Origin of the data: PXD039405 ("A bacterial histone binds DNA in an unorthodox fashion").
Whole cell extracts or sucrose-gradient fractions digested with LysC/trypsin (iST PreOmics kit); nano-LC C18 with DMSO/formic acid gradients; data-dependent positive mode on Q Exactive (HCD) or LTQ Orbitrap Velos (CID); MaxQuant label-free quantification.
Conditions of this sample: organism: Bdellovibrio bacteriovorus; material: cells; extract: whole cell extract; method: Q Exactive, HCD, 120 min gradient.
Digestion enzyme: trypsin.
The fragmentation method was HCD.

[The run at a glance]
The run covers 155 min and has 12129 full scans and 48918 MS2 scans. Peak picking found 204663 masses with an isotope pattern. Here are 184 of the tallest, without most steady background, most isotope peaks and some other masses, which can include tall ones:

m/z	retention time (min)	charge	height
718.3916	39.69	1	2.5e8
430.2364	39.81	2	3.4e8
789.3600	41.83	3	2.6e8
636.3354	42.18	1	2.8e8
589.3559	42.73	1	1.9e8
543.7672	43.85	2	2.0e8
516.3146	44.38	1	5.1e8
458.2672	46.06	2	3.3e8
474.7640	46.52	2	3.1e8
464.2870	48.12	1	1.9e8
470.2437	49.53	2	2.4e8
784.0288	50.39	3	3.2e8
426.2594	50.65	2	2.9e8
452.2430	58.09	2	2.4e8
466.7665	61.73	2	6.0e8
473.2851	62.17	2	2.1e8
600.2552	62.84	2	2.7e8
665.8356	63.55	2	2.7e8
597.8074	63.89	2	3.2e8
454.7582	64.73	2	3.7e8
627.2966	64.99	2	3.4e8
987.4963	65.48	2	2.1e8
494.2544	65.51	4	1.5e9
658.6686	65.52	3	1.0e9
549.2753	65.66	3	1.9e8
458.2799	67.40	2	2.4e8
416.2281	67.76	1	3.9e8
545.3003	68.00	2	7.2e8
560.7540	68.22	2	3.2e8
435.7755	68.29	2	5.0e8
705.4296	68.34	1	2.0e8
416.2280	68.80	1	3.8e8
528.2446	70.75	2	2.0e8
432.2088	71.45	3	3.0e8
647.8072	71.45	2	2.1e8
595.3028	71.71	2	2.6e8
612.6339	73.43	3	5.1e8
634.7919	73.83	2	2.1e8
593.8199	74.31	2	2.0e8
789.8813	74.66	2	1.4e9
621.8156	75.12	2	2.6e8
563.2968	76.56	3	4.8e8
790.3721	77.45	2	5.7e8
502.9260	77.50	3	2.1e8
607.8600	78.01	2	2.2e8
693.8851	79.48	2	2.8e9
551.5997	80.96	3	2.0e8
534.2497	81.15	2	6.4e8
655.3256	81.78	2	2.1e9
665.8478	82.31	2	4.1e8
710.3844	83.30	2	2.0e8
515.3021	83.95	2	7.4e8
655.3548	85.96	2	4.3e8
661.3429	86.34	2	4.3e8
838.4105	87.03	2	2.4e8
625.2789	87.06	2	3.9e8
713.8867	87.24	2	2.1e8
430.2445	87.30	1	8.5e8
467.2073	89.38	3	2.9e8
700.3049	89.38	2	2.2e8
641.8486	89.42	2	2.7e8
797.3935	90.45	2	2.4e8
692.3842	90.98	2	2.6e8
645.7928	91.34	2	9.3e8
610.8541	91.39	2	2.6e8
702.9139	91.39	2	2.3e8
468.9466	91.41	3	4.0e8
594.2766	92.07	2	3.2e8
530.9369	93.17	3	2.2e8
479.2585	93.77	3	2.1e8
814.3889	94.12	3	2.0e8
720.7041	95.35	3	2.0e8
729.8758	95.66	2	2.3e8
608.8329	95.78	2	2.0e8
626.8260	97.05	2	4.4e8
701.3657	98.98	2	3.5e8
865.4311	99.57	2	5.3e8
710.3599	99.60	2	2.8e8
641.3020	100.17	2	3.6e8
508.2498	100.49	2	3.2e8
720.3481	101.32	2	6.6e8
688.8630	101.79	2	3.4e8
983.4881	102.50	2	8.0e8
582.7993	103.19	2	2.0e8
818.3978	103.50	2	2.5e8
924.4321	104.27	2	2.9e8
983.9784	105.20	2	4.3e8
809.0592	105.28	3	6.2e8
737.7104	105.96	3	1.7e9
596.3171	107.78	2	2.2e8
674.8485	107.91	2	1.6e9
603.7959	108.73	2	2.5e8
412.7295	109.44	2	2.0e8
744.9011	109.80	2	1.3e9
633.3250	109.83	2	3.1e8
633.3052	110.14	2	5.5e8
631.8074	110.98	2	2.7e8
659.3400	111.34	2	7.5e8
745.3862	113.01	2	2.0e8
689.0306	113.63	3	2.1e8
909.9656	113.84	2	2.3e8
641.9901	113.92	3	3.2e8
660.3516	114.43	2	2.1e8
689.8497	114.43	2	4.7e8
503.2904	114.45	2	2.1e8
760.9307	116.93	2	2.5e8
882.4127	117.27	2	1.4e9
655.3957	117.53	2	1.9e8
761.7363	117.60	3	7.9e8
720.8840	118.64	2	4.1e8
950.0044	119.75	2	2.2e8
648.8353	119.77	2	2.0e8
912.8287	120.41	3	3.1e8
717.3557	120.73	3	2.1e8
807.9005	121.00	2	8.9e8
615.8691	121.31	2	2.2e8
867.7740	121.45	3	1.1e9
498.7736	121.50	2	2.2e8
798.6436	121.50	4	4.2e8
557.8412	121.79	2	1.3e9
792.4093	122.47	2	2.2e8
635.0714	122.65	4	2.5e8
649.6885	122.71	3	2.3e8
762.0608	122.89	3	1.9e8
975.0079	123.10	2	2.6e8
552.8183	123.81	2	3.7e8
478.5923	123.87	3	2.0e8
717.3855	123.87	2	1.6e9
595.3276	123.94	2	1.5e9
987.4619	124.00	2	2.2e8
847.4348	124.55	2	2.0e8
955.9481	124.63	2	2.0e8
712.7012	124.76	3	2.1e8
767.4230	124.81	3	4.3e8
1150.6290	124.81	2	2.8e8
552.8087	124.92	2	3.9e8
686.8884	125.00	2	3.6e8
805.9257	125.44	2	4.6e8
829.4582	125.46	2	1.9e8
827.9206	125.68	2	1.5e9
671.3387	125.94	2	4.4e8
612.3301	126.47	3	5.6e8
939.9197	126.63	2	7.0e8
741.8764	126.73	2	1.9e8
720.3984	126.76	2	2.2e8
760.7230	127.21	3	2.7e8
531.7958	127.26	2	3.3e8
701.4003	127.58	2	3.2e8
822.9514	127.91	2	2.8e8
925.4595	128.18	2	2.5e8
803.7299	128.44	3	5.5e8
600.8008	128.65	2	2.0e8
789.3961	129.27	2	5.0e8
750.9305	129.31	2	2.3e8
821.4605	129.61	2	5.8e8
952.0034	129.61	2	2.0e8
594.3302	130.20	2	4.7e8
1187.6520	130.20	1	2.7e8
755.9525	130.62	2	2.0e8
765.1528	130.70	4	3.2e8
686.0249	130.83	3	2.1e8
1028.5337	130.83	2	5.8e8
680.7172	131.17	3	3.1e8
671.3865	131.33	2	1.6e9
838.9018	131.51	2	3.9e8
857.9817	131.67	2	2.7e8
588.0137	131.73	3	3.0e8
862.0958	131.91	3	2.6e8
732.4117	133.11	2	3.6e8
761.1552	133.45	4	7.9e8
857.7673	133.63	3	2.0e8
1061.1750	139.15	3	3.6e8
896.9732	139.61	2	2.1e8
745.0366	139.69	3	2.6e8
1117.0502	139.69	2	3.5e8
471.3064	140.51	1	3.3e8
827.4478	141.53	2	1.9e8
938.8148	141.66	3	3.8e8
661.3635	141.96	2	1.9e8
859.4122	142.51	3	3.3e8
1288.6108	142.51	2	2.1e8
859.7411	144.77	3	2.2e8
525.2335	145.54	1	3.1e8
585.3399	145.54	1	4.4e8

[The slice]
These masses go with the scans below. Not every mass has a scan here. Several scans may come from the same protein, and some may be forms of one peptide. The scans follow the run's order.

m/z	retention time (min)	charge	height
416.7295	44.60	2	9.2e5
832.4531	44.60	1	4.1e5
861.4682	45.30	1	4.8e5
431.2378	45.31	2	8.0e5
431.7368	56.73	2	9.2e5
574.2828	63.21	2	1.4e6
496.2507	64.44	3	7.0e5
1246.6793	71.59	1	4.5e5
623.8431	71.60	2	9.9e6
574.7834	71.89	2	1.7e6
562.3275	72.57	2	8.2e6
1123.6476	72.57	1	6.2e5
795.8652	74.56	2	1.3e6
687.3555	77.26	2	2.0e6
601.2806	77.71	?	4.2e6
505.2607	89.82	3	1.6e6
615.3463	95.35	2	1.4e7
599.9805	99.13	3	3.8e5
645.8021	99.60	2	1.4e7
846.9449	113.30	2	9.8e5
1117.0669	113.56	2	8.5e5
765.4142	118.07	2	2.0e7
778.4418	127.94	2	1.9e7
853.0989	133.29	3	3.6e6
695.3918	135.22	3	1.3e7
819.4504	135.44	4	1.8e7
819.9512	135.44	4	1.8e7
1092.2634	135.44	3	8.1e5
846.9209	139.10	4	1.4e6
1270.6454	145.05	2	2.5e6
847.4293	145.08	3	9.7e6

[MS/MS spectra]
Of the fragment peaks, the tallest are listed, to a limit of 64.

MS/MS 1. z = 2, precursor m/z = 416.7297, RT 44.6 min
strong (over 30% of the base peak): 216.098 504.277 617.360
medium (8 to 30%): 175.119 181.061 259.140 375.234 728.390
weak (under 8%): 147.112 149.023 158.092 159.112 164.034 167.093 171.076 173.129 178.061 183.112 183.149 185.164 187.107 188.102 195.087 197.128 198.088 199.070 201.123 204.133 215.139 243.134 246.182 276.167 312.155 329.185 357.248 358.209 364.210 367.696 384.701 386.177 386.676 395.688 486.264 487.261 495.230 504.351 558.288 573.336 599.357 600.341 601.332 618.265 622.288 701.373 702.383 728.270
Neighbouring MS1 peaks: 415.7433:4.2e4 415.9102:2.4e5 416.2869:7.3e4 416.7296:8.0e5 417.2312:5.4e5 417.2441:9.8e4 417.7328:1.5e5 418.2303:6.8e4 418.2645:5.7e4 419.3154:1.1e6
Ions assigned: 158.092 y1-NH3+, 173.129 int(VT-CO), 175.119 y1+, 183.112 int(VT-H2O), 188.102 a2+, 198.088 b2-H2O+, 199.070 b2-NH3+, 201.123 int(VT), 215.139 int(LE-CO), 216.098 b2+, 243.134 int(LE), 259.140 y2-NH3+, 276.167 y2+, 312.155 b3-NH3+, 329.185 b3+, 358.209 y3-NH3+, 364.210 y6-H2O++, 375.234 y3+, 486.264 y4-H2O+, 504.277 y4+, 600.341 y5-NH3+, 617.360 y5+, 728.390 y6-NH3+
Candidate sequences:
#1 SQLEVTR (confident, 99%)
Protein: GTPase HflX (hflX, Q6MIB6)

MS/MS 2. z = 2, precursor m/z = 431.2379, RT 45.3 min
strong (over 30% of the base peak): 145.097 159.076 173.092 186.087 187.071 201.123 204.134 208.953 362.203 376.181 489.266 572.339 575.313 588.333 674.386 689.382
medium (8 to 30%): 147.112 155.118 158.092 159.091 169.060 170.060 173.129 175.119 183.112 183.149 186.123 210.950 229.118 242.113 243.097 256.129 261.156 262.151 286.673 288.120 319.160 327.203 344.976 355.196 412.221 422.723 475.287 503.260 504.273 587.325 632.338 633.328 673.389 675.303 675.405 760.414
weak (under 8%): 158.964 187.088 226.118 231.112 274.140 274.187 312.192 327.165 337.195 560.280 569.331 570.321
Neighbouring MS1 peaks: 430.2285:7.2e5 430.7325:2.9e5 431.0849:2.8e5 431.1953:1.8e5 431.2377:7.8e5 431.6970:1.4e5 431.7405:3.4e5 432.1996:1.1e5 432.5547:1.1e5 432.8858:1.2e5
Ions assigned: 145.097 a2+, 147.112 y1+, 173.092 b2+, 186.123 y2-H2O+, 204.134 y2+, 256.129 b3-H2O+, 274.140 b3+, 319.160 y3+, 355.196 b4-H2O+, 376.181 y4+, 422.723 p-NH3++, 489.266 y5+, 570.321 y6-H2O+, 588.333 y6+, 689.382 y7+, 760.414 y8+
Candidate sequences:
#1 TATVLGDGK (confident, 99%)
Protein: GTPase HflX (hflX, Q6MIB6)

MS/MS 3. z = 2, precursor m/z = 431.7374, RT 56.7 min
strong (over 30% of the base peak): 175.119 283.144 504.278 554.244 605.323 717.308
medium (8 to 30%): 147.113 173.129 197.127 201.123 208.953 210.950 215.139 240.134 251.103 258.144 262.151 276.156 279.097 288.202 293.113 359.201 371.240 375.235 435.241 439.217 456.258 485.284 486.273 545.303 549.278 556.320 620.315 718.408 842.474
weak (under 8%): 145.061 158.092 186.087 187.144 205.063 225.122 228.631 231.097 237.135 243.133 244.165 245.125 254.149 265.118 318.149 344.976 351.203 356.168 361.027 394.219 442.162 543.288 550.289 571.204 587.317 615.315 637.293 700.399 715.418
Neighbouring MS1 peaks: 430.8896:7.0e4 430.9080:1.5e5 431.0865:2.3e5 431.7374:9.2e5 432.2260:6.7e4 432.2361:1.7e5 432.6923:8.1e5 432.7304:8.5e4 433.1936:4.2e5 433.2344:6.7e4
Ions assigned: 145.061 b2+, 158.092 y1-NH3+, 175.119 y1+, 240.134 b3-H2O+, 245.125 y2-NH3+, 258.144 b3+, 262.151 y2+, 375.235 y3+, 394.219 y7-H2O++, 504.278 y4+, 587.317 y5-H2O+, 605.323 y5+, 700.399 y6-H2O+, 718.408 y6+
Candidate sequences:
#1 GSLTELSR (probable, 90%)
Protein: GTPase HflX (hflX, Q6MIB6)

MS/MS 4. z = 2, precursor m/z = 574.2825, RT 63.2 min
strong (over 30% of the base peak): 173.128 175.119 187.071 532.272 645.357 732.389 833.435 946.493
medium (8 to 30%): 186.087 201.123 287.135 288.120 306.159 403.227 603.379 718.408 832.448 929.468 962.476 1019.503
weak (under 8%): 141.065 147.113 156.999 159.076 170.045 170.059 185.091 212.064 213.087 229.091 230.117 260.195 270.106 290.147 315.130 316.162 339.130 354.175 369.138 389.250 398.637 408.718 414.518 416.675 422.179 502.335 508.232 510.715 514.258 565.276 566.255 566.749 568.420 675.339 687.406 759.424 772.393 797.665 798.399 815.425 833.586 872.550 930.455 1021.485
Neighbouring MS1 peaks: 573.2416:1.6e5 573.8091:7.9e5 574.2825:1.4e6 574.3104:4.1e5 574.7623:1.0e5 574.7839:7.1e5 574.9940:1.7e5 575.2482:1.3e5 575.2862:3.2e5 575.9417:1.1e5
Ions assigned: 159.076 int(GE-CO), 175.119 y1+, 186.087 b3+, 187.071 int(GE), 270.106 int(GET-H2O), 287.135 a4+, 288.120 int(GET), 290.147 y2+, 315.130 b4+, 403.227 y3+, 514.258 y4-H2O+, 532.272 y4+, 565.276 p-H2O++, 645.357 y5+, 732.389 y6+, 815.425 y7-H2O+, 833.435 y7+, 962.476 y8+, 1019.503 y9+
Candidate sequences:
#1 GAGETSIELDR (confident, 99%)
Protein: GTPase HflX (hflX, Q6MIB6)
Looks chimeric with: TVNNDTLTIR [z=2] - 201.123 b2+, 389.250 y3+, 502.335 y4+, 603.379 y5+, 718.408 y6+, 832.448 y7+, 946.493 y8+

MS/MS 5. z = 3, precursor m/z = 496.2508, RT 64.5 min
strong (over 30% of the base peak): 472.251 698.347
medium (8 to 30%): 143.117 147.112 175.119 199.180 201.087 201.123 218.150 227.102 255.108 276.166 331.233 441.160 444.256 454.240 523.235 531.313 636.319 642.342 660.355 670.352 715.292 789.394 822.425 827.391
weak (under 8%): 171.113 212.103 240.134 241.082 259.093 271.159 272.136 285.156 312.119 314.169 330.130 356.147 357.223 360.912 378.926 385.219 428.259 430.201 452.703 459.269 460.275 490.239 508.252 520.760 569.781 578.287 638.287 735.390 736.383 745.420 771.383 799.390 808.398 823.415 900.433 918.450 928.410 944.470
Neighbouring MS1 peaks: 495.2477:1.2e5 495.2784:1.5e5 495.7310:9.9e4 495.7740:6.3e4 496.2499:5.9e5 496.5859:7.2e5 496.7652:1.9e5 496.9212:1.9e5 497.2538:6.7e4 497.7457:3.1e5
Ions assigned: 147.112 y1+, 201.087 int(EA), 201.123 y2-NH3+, 218.150 y2+, 227.102 int(PE), 241.082 int(EE-H2O), 255.108 b2-NH3+, 259.093 int(EE), 272.136 b2+, 285.156 b5++, 312.119 int(EEA-H2O), 314.169 int(AEL), 330.130 int(EEA), 331.233 y3+, 356.147 int(PEE), 357.223 a3+, 385.219 b3+, 444.256 a4+, 454.240 b4-H2O+, 460.275 y4+, 472.251 b4+, 508.252 y9++, 531.313 y5+, 642.342 y6-H2O+, 660.355 y6+, 670.352 a6+, 698.347 b6+, 771.383 y7-H2O+, 789.394 y7+, 799.390 a7+, 827.391 b7+, 900.433 y8-H2O+, 918.450 y8+
Candidate sequences:
#1 DRLSPEEEAELAK (confident, 99%)
Protein: GTPase HflX (hflX, Q6MIB6)

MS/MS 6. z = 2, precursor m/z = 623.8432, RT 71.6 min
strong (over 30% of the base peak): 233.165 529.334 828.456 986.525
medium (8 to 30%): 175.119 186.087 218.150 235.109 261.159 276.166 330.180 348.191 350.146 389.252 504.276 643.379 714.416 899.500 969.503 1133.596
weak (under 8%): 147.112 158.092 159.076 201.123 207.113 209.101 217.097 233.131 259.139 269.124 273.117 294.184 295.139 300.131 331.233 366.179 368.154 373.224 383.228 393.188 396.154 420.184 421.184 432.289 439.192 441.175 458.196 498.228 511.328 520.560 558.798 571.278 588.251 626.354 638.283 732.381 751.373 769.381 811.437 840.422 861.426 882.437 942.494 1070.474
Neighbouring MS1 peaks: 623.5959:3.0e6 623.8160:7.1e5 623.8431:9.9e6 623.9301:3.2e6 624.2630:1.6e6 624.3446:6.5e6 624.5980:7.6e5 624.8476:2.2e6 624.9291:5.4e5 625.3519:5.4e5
Ions assigned: 147.112 y1+, 158.092 int(AN-CO), 159.076 int(SA), 186.087 int(AN), 201.123 y2-NH3+, 207.113 int(FS-CO), 217.097 int(FS-H2O), 218.150 y2+, 233.165 a2+, 235.109 int(FS), 261.159 b2+, 273.117 int(SAN), 300.131 int(NAN), 330.180 b3-H2O+, 331.233 y3+, 348.191 b3+, 383.228 int(PTLA), 511.328 y5-H2O+, 529.334 y5+, 626.354 y6-NH3+, 643.379 y6+, 714.416 y7+, 811.437 y8-NH3+, 828.456 y8+, 899.500 y9+, 969.503 y10-NH3+, 986.525 y10+, 1133.596 y11+
Candidate sequences:
#1 IFSANANPTLAK (confident, 99%)
Protein: Ribose-phosphate pyrophosphokinase (prs, Q6MJR5)

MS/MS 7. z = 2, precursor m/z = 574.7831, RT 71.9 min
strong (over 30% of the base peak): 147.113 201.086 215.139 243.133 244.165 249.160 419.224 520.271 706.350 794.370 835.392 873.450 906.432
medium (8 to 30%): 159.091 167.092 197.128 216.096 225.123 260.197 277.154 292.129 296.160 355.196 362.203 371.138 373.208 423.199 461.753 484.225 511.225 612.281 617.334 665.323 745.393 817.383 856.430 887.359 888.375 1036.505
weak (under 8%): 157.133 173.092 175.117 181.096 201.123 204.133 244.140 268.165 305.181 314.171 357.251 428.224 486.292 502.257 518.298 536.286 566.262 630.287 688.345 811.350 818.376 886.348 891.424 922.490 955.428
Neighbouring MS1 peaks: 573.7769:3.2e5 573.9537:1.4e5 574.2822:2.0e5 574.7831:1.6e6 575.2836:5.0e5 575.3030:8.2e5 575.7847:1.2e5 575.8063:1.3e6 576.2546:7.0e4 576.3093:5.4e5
Ions assigned: 147.113 y1+, 159.091 W immonium, 173.092 int(AE-CO), 201.086 int(AE), 204.133 y2+, 215.139 a2+, 216.096 int(TGG), 225.123 b2-H2O+, 243.133 b2+, 296.160 b3-H2O+, 305.181 y3+, 314.171 b3+, 362.203 y4+, 419.224 y5+, 502.257 y6-H2O+, 520.271 y6+, 566.262 p-NH3++, 688.345 y7-H2O+, 706.350 y7+, 817.383 y8-H2O+, 835.392 y8+, 906.432 y9+
Candidate sequences:
#1 ELAEWTGGTGK (confident, 99%)
Protein: GTPase HflX (hflX, Q6MIB6)
Looks chimeric with: IYQQMLEPK [z=2] - 244.165 y2+, 277.154 b2+, 373.208 y3+, 486.292 y4+, 617.334 y5+, 745.393 y6+, 873.450 y7+, 1036.505 y8+

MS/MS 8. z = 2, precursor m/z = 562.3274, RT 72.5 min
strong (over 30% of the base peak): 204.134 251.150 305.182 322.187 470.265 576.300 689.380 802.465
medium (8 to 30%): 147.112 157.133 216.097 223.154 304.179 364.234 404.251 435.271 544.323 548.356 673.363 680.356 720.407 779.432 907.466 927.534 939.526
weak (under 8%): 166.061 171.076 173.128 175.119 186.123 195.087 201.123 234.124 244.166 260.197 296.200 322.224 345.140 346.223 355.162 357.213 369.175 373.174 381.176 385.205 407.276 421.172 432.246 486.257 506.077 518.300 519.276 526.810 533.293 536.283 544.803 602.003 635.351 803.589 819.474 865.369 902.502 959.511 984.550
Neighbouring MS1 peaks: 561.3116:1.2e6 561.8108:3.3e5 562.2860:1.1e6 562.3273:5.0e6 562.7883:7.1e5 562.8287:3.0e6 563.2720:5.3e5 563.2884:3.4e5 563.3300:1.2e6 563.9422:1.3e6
Ions assigned: 147.112 y1+, 157.133 a2+, 173.128 int(VT-CO), 186.123 y2-H2O+, 201.123 int(VT), 204.134 y2+, 223.154 int(LH-CO), 251.150 int(LH), 304.179 b3-H2O+, 305.182 y3+, 322.187 b3+, 364.234 int(LHL), 373.174 int(GDVT), 385.205 int(IGDV), 404.251 y4+, 407.276 a4+, 435.271 b4+, 470.265 y9++, 518.300 y10-NH3++, 519.276 y5+, 526.810 y10++, 548.356 b5+, 576.300 y6+, 689.380 y7+, 720.407 b7+, 802.465 y8+, 819.474 b8+, 902.502 b9-H2O+, 939.526 y9+
Candidate sequences:
#1 ALHLIGDVTGK (confident, 99%)
Protein: Ribose-phosphate pyrophosphokinase (prs, Q6MJR5)

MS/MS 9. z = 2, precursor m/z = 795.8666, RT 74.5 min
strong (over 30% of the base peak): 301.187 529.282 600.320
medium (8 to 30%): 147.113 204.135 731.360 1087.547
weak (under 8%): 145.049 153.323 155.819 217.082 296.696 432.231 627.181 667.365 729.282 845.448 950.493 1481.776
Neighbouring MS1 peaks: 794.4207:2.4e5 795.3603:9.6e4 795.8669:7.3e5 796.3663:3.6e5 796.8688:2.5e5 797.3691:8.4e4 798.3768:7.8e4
Ions assigned: 147.113 y1+, 204.135 y2+, 301.187 y3+, 432.231 y4+, 529.282 y5+, 600.320 y6+, 729.282 b9-H2O+, 731.360 y7+, 1087.547 y10+
Candidate sequences:
#1 GGTGGSSDQIMAPMPGK (likely, 75%)
#2 GGASGSSDQIMAPMPGK (unlikely, 15%)
Different peptides fit this precursor.
Protein: Probable acyl-CoA carboxylase alpha chain protein (Bd3577, Q6MHG8), if the peptide is right

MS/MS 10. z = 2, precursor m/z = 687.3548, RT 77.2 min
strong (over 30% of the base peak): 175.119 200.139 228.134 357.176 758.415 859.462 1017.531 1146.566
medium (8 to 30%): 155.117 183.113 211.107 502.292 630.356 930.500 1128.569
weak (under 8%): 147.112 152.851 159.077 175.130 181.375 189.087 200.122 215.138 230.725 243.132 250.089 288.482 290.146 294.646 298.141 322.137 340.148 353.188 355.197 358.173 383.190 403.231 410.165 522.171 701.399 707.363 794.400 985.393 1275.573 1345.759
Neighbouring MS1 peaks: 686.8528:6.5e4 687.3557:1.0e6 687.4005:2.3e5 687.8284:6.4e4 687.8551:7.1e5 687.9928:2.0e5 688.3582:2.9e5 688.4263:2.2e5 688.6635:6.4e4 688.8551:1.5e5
Ions assigned: 159.077 int(SA), 175.119 y1+, 200.139 a2+, 211.107 b2-NH3+, 215.138 int(LE-CO), 228.134 b2+, 243.132 int(LE), 290.146 y2+, 340.148 b3-NH3+, 357.176 b3+, 358.173 int(TGAQ), 403.231 y3+, 502.292 y4+, 630.356 y5+, 701.399 y6+, 758.415 y7+, 859.462 y8+, 930.500 y9+, 1017.531 y10+, 1128.569 y11-H2O+, 1146.566 y11+
Candidate sequences:
#1 NLESATGAQVLDR (confident, 99%)
Protein: GTPase HflX (hflX, Q6MIB6)

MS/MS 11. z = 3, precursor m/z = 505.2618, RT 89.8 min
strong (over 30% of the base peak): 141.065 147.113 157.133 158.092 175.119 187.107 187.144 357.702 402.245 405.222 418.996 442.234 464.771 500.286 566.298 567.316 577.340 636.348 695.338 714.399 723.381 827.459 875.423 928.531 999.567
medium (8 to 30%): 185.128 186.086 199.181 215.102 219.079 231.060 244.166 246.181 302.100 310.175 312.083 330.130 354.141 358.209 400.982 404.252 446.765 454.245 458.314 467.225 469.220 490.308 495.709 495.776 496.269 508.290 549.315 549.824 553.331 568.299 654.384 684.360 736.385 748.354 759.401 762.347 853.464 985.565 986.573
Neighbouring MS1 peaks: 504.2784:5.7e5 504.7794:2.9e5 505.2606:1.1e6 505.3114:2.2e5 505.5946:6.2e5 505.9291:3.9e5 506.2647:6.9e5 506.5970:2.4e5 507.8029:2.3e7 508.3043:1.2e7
Ions assigned: 147.113 y1+, 158.092 a2+, 186.086 b2+, 246.181 y2+, 302.100 int(ADD), 330.130 int(DDV), 357.702 y6++, 464.771 y8++, 469.220 b9++, 490.308 y4+, 500.286 y9++, 549.824 y10++, 577.340 y5+, 714.399 y6+, 928.531 y8+, 999.567 y9+
Candidate sequences:
#1 NADDVATLHSMLVK (confident, 99%)
Protein: GTPase HflX (hflX, Q6MIB6)

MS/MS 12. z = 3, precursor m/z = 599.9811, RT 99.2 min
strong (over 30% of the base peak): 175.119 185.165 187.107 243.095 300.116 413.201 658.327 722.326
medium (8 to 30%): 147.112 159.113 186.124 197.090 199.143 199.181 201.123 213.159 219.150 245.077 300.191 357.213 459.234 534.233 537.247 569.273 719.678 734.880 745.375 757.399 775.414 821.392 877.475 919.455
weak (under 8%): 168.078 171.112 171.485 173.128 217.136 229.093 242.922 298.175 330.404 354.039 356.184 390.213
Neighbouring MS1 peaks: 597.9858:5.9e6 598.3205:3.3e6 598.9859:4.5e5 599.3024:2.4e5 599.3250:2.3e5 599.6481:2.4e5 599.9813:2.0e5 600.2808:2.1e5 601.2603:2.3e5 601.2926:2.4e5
Ions assigned: 175.119 y1+, 185.165 a2+, 213.159 b2+, 390.213 y3+, 537.247 y4+, 658.327 y6-CH4SO+, 722.326 y6+, 757.399 y7-CH4SO+, 821.392 y7+, 877.475 b8+
Candidate sequences:
#1 LVTTLGYEVVGQM[+15.9949]SQR via the M+1 peak (probable, 90%)
Protein: GTPase HflX (hflX, Q6MIB6)

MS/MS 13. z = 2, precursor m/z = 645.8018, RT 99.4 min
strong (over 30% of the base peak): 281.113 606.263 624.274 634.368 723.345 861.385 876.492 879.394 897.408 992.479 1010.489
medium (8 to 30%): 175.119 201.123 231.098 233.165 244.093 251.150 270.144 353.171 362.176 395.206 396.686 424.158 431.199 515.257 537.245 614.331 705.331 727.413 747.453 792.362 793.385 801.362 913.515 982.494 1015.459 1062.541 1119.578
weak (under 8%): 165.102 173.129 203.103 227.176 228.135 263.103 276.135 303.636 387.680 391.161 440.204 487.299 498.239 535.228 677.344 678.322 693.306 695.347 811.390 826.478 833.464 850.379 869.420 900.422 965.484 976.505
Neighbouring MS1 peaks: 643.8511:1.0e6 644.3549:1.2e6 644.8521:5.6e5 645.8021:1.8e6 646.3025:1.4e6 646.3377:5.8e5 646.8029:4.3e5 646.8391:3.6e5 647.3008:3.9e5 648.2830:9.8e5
Ions assigned: 173.129 int(SL-CO), 201.123 int(SL), 251.150 b2+, 263.103 y2-H2O+, 281.113 y2+, 303.636 b6-H2O++, 353.171 b7-H2O++, 362.176 b7++, 396.686 b8-H2O++, 424.158 int(HGND), 440.204 b9-H2O++, 537.245 b5+, 606.263 b6-H2O+, 624.274 b6+, 695.347 a7+, 705.331 b7-H2O+, 723.345 b7+, 792.362 b8-H2O+, 879.394 b9-H2O+, 897.408 b9+, 982.494 a10+, 992.479 b10-H2O+, 1010.489 b10+
Candidate sequences:
#1 IHGNDSVSSLFD (confident, 99%)
Protein: Ribose-phosphate pyrophosphokinase (prs, Q6MJR5)
Looks chimeric with: ATDQEIFQAIR [z=2] - 175.119 y1+, 487.299 y4+, 634.368 y5+, 747.453 y6+, 876.492 y7+, 1119.578 y9+

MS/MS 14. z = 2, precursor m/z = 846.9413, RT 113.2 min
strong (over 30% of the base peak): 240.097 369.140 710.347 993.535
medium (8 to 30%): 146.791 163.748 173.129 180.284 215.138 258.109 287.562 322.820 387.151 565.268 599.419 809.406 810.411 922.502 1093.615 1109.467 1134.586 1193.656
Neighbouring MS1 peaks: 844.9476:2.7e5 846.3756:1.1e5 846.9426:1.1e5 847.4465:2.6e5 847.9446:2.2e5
Ions assigned: 215.138 int(LT), 240.097 b2-H2O+, 258.109 b2+, 369.140 b3-H2O+, 387.151 b3+, 710.347 y7+, 809.406 y8+, 810.411 y8+ iso1, 922.502 y9+, 993.535 y10+, 1193.656 y12+
Candidate sequences:
#1 EQELTVALVGYTNAGK (probable, 90%)
Protein: GTPase HflX (hflX, Q6MIB6)

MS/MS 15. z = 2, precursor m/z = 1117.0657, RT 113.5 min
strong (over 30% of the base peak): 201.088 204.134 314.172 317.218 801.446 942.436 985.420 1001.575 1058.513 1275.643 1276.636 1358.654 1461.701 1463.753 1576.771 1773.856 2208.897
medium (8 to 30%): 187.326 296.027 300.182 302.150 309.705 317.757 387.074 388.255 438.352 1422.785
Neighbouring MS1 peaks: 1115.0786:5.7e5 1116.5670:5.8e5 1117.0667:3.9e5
Ions assigned: 201.088 b2+, 204.134 y2+, 314.172 b3+, 317.218 y3+, 388.255 y4+, 801.446 y8+, 1001.575 y10+, 1275.643 y12+, 1276.636 y12+ iso1, 1576.771 y15+, 1773.856 y17-NH3+
Candidate sequences:
#1 AEIAGTIDSVNC[+57.0215]TVGEQVALGK via the M+1 peak (probable, 90%)
Protein: Probable acyl-CoA carboxylase alpha chain protein (Bd3577, Q6MHG8)

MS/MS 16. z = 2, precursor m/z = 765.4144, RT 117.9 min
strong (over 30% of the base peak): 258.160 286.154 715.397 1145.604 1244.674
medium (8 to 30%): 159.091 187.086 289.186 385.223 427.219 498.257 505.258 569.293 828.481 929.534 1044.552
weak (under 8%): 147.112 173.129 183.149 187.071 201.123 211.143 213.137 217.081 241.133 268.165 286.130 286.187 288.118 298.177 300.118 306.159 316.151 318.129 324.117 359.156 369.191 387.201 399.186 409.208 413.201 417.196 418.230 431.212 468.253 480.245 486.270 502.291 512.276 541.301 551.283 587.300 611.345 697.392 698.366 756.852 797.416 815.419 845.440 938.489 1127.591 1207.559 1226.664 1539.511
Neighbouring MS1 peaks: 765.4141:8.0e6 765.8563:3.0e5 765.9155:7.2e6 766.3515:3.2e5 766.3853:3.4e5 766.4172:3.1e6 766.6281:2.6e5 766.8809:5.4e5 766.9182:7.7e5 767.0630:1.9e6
Ions assigned: 147.112 y1+, 159.091 W immonium, 183.149 int(IP-CO), 201.123 y2-NH3+, 211.143 int(IP), 217.081 int(TD), 258.160 a2+, 286.154 b2+, 288.118 int(SEA), 289.186 y3+, 298.177 int(PLS), 300.118 int(TDT-H2O), 316.151 int(VTD), 318.129 int(TDT), 359.156 int(SEAA), 369.191 int(WVT-H2O), 385.223 b3+, 387.201 int(WVT), 417.196 int(VTDT), 418.230 y4+, 427.219 int(DTIP), 431.212 int(TDTI), 468.253 b4-H2O+, 486.270 b4+, 498.257 int(PLSEA), 505.258 y5+, 569.293 int(PLSEAA), 697.392 y7-H2O+, 698.366 y7-NH3+, 715.397 y7+, 797.416 b7-H2O+, 815.419 b7+, 828.481 y8+, 929.534 y9+, 1044.552 y10+, 1127.591 y11-H2O+, 1145.604 y11+, 1226.664 y12-H2O+, 1244.674 y12+
Candidate sequences:
#1 VWVTDTIPLSEAAK (confident, 99%)
Protein: Ribose-phosphate pyrophosphokinase (prs, Q6MJR5)

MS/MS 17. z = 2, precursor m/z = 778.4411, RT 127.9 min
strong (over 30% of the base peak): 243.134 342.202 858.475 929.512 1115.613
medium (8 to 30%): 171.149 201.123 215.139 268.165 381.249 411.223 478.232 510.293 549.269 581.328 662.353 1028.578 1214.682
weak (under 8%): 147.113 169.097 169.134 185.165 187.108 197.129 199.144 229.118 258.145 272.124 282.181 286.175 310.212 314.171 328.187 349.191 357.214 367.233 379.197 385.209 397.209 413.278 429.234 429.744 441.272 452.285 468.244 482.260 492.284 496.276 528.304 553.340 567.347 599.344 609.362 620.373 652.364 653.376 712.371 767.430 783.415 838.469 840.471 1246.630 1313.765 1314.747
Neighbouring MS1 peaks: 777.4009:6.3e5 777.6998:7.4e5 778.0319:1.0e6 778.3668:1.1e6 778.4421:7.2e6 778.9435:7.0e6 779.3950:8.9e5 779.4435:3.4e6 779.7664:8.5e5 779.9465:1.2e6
Ions assigned: 147.113 y1+, 169.097 int(AP), 169.134 int(PV-CO), 171.149 int(VV-CO), 187.108 int(VS), 197.129 int(PV), 199.144 int(VV), 201.123 int(EV-CO), 215.139 a2+, 229.118 int(EV), 243.134 b2+, 258.145 int(SVA), 268.165 int(VAP), 272.124 int(AEA), 286.175 int(VVS), 310.212 int(PVL), 314.171 int(LAE), 328.187 int(EVV), 342.202 b3+, 349.191 y3+, 357.214 int(VSVA), 367.233 int(VAPV), 381.249 int(APVL), 385.209 int(LAEA), 413.278 a4+, 429.744 y8++, 441.272 b4+, 478.232 y4+, 510.293 b5-H2O+, 528.304 b5+, 549.269 y5+, 581.328 int(PVLAEA), 609.362 b6-H2O+, 662.353 y6+, 840.471 y8-H2O+, 858.475 y8+, 929.512 y9+, 1028.578 y10+, 1115.613 y11+, 1214.682 y12+, 1313.765 y13+
Candidate sequences:
#1 IEVVSVAPVLAEAMK (confident, 99%)
Protein: Ribose-phosphate pyrophosphokinase (prs, Q6MJR5)

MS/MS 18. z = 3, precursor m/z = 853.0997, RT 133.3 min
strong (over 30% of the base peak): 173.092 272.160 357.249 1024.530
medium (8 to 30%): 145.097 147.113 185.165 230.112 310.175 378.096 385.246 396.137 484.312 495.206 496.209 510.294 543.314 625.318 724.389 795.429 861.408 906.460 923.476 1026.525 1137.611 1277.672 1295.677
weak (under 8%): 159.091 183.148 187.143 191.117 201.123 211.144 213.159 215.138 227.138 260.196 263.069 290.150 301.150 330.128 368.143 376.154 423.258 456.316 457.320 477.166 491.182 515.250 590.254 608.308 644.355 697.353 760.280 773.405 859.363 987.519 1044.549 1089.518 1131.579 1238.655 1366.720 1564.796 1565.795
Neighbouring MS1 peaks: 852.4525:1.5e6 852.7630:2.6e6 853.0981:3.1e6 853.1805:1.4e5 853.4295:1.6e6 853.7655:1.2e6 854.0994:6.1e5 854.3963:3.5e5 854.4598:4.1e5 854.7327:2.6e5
Ions assigned: 145.097 a2+, 147.113 y1+, 173.092 b2+, 185.165 int(VI-CO), 187.143 int(TL-CO), 201.123 int(SL), 213.159 int(VI), 215.138 int(TL), 230.112 int(TQ), 263.069 int(DM[+15.9949]), 272.160 b3+, 301.150 int(TQA), 310.175 y2+, 330.128 int(VDD), 357.249 a4+, 376.154 int(DM[+15.9949]I), 378.096 int(DDM[+15.9949]), 385.246 b4+, 423.258 y3+, 456.316 a5+, 477.166 int(VDDM[+15.9949]), 484.312 b5+, 491.182 int(DDM[+15.9949]I), 510.294 y4+, 625.318 y5+, 724.389 y6+, 795.429 y7+, 861.408 b8+, 906.460 y8-NH3+, 923.476 y8+, 1024.530 y9+, 1089.518 b10+, 1137.611 y10+, 1238.655 y11+, 1277.672 y12-H2O+, 1295.677 y12+, 1366.720 y13+, 1564.796 y15-H2O+, 1565.795 y15-NH3+
Candidate sequences:
#1 TAVIVDDM[+15.9949]IDTAGTLTQAVDSLYK via the M+1 peak (confident, 99%)
Protein: Ribose-phosphate pyrophosphokinase (prs, Q6MJR5)

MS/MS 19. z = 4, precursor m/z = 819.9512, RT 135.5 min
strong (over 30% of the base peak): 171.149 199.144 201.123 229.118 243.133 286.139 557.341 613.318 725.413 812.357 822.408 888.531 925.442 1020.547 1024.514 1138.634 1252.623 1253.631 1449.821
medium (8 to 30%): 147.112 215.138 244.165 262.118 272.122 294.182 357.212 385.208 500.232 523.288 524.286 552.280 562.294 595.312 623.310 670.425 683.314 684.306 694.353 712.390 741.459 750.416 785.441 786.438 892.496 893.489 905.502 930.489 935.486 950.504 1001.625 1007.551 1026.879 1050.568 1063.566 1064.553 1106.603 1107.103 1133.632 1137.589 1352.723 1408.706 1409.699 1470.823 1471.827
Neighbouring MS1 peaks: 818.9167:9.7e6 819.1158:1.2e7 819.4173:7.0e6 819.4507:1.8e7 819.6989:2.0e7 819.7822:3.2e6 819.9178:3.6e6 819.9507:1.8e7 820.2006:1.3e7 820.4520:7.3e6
Ions assigned: 171.149 a2+, 199.144 b2+, 557.341 y5+, 562.294 int(PVDHL), 670.425 y6+, 725.413 y13++, 741.459 y7+, 750.416 b7+, 888.531 y8+, 892.496 b9+, 905.502 y16++, 1007.551 y18++, 1020.547 b10+, 1133.632 b11+, 1137.589 b21++, 1449.821 y13+
Candidate sequences:
#1 VVSVDLHAAQIQGFFNVPVDHLFAIPTLAR via the M+2 peak (probable, 90%)
Protein: Ribose-phosphate pyrophosphokinase (prs, Q6MJR5)

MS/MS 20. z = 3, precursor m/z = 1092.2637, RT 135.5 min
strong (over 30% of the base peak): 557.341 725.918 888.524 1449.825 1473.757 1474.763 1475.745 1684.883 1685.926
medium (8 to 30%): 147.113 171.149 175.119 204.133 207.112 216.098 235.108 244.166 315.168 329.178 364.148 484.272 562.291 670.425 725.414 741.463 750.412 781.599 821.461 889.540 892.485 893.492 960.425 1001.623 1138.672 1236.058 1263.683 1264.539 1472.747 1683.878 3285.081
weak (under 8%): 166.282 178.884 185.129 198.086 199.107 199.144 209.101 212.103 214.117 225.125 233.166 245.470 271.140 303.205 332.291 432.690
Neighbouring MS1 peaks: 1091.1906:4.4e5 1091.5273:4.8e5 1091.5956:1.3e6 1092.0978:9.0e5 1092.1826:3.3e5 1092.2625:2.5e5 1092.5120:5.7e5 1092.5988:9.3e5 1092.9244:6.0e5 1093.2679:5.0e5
Ions assigned: 171.149 a2+, 175.119 y1+, 199.144 b2+, 271.140 int(AAQ), 557.341 y5+, 670.425 y6+, 725.414 y13++, 741.463 y7+, 750.412 b7+, 888.524 y8+, 892.485 b9+, 1001.623 y9+, 1138.672 y10+, 1449.825 y13+
Candidate sequences:
#1 VVSVDLHAAQIQGFFNVPVDHLFAIPTLAR (probable, 90%)
Protein: Ribose-phosphate pyrophosphokinase (prs, Q6MJR5)

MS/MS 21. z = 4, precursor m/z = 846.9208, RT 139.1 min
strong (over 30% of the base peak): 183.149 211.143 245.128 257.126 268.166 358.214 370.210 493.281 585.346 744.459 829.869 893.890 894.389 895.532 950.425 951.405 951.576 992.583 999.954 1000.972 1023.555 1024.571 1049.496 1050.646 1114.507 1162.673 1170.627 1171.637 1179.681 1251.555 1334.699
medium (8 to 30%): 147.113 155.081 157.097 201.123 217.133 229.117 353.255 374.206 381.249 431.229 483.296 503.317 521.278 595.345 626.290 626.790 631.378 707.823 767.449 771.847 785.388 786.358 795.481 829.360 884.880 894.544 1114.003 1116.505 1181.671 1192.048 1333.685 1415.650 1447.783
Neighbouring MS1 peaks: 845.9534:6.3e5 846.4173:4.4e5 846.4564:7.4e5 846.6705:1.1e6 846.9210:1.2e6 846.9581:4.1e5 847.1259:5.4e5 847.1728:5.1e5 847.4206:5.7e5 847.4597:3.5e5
Ions assigned: none made
Candidate sequences: unknown

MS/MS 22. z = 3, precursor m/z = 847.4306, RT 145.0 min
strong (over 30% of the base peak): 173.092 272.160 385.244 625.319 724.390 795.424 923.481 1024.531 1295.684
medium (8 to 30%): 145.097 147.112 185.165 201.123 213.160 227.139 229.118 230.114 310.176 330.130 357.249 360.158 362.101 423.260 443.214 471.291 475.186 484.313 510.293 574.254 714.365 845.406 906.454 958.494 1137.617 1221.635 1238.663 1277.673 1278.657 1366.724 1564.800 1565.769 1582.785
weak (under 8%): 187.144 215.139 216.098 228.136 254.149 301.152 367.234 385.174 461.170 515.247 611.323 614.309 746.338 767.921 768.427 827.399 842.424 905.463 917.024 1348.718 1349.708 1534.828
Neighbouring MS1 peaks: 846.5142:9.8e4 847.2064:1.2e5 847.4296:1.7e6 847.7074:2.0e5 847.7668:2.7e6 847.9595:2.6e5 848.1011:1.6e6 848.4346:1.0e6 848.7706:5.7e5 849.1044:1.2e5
Ions assigned: 145.097 a2+, 147.112 y1+, 173.092 b2+, 185.165 int(VI-CO), 187.144 int(TL-CO), 201.123 int(SL), 213.160 int(VI), 215.139 int(TL), 229.118 int(ID), 230.114 int(TQ), 254.149 b3-H2O+, 272.160 b3+, 301.152 int(TQA), 310.176 y2+, 330.130 int(VDD), 357.249 a4+, 360.158 int(DMI), 362.101 int(DDM), 367.234 b4-H2O+, 385.244 b4+, 423.260 y3+, 443.214 int(IVDD), 461.170 int(VDDM), 475.186 int(DDMI), 484.313 b5+, 510.293 y4+, 611.323 y11-NH3++, 625.319 y5+, 714.365 b7+, 724.390 y6+, 795.424 y7+, 827.399 b8-H2O+, 845.406 b8+, 906.454 y8-NH3+, 923.481 y8+, 958.494 b9+, 1024.531 y9+, 1137.617 y10+, 1221.635 y11-NH3+, 1238.663 y11+, 1277.673 y12-H2O+, 1278.657 y12-NH3+, 1295.684 y12+, 1348.718 y13-H2O+, 1366.724 y13+, 1565.769 y15-NH3+, 1582.785 y15+
Candidate sequences:
#1 TAVIVDDMIDTAGTLTQAVDSLYK (confident, 99%)
Protein: Ribose-phosphate pyrophosphokinase (prs, Q6MJR5)

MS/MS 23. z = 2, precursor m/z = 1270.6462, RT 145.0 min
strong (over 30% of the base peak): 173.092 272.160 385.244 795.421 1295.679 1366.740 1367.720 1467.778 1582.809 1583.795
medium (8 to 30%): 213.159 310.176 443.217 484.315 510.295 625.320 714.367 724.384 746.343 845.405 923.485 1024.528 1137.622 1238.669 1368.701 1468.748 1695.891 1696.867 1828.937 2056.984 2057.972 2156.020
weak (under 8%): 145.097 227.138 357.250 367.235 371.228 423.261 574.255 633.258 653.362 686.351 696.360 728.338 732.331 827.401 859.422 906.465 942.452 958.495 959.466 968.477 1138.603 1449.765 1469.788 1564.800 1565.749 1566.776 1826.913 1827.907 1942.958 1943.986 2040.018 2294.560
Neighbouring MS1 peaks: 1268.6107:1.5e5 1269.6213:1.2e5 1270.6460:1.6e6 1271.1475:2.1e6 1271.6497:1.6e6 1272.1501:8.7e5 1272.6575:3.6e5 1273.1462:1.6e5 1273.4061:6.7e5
The same neutral mass as scan 22, in a different charge state and at about the same time. The peaks in common include that scan's y7+, y8+, y9+, y10+, y11+, y12+, y13+ and y15+.
Ions assigned: 145.097 a2+, 173.092 b2+, 213.159 int(VI), 272.160 b3+, 310.176 y2+, 357.250 a4+, 367.235 b4-H2O+, 385.244 b4+, 423.261 y3+, 443.217 int(IVDD), 484.315 b5+, 510.295 y4+, 625.320 y5+, 696.360 b7-H2O+, 714.367 b7+, 724.384 y6+, 795.421 y7+, 827.401 b8-H2O+, 845.405 b8+, 906.465 y8-NH3+, 923.485 y8+, 958.495 b9+, 1024.528 y9+, 1137.622 y10+, 1238.669 y11+, 1295.679 y12+, 1366.740 y13+, 1449.765 y14-H2O+, 1467.778 y14+, 1564.800 y15-H2O+, 1565.749 y15-NH3+, 1582.809 y15+, 1695.891 y16+, 1826.913 y17+, 1827.907 y17+ iso1, 2056.984 y19+, 2057.972 y19+ iso1, 2156.020 y20+
Candidate sequences:
#1 TAVIVDDMIDTAGTLTQAVDSLYK (confident, 99%)
Protein: Ribose-phosphate pyrophosphokinase (prs, Q6MJR5)

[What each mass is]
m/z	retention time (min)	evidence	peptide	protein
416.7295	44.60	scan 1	SQLEVTR	hflX
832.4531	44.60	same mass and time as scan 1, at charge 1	SQLEVTR	hflX
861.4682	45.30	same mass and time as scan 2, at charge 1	TATVLGDGK	hflX
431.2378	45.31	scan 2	TATVLGDGK	hflX
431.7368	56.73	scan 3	GSLTELSR	hflX
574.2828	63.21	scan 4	GAGETSIELDR	hflX
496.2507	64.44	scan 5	DRLSPEEEAELAK	hflX
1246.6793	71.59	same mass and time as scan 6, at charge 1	IFSANANPTLAK	prs
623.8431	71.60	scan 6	IFSANANPTLAK	prs
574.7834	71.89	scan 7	ELAEWTGGTGK	hflX
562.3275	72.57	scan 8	ALHLIGDVTGK	prs
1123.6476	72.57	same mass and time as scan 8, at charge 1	ALHLIGDVTGK	prs
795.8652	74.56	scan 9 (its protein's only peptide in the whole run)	GGTGGSSDQIMAPMPGK (uncertain)	Probable acyl-CoA carboxylase alpha chain protein (Q6MHG8), if the peptide is right (rests on one peptide)
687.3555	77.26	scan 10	NLESATGAQVLDR	hflX
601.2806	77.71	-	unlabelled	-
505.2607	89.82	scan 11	NADDVATLHSMLVK	hflX
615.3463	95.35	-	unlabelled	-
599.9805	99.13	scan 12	LVTTLGYEVVGQM[+15.9949]SQR via the M+1 peak	hflX
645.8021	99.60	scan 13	IHGNDSVSSLFD	prs
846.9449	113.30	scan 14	EQELTVALVGYTNAGK	hflX
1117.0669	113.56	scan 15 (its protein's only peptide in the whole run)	AEIAGTIDSVNC[+57.0215]TVGEQVALGK via the M+1 peak	Probable acyl-CoA carboxylase alpha chain protein (Q6MHG8) (rests on one peptide)
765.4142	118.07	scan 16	VWVTDTIPLSEAAK	prs
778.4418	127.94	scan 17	IEVVSVAPVLAEAMK	prs
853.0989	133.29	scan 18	TAVIVDDM[+15.9949]IDTAGTLTQAVDSLYK via the M+1 peak	prs
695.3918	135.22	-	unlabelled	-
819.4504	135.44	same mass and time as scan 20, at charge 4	VVSVDLHAAQIQGFFNVPVDHLFAIPTLAR	prs
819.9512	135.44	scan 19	VVSVDLHAAQIQGFFNVPVDHLFAIPTLAR via the M+2 peak	prs
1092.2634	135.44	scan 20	VVSVDLHAAQIQGFFNVPVDHLFAIPTLAR	prs
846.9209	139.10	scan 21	unlabelled	-
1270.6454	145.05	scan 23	TAVIVDDMIDTAGTLTQAVDSLYK	prs
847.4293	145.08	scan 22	TAVIVDDMIDTAGTLTQAVDSLYK	prs

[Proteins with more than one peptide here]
- Scans 1, 2, 3, 4, 5, 7, 10, 11, 12 and 14: 10 peptides of GTPase HflX (hflX, Q6MIB6). These scans cover residues 26-49, 55-63, 66-76, 147-159, 208-218, 247-262, 345-351, 372-384 and 396-409 of its 487 residues.
- Scans 6, 8, 13, 16, 17, 18, 19, 20, 22 and 23: 7 peptides of Ribose-phosphate pyrophosphokinase (prs, Q6MJR5). These scans cover residues 7-18, 125-154, 205-239, 270-283, 288-302 and 304-315 of its 315 residues.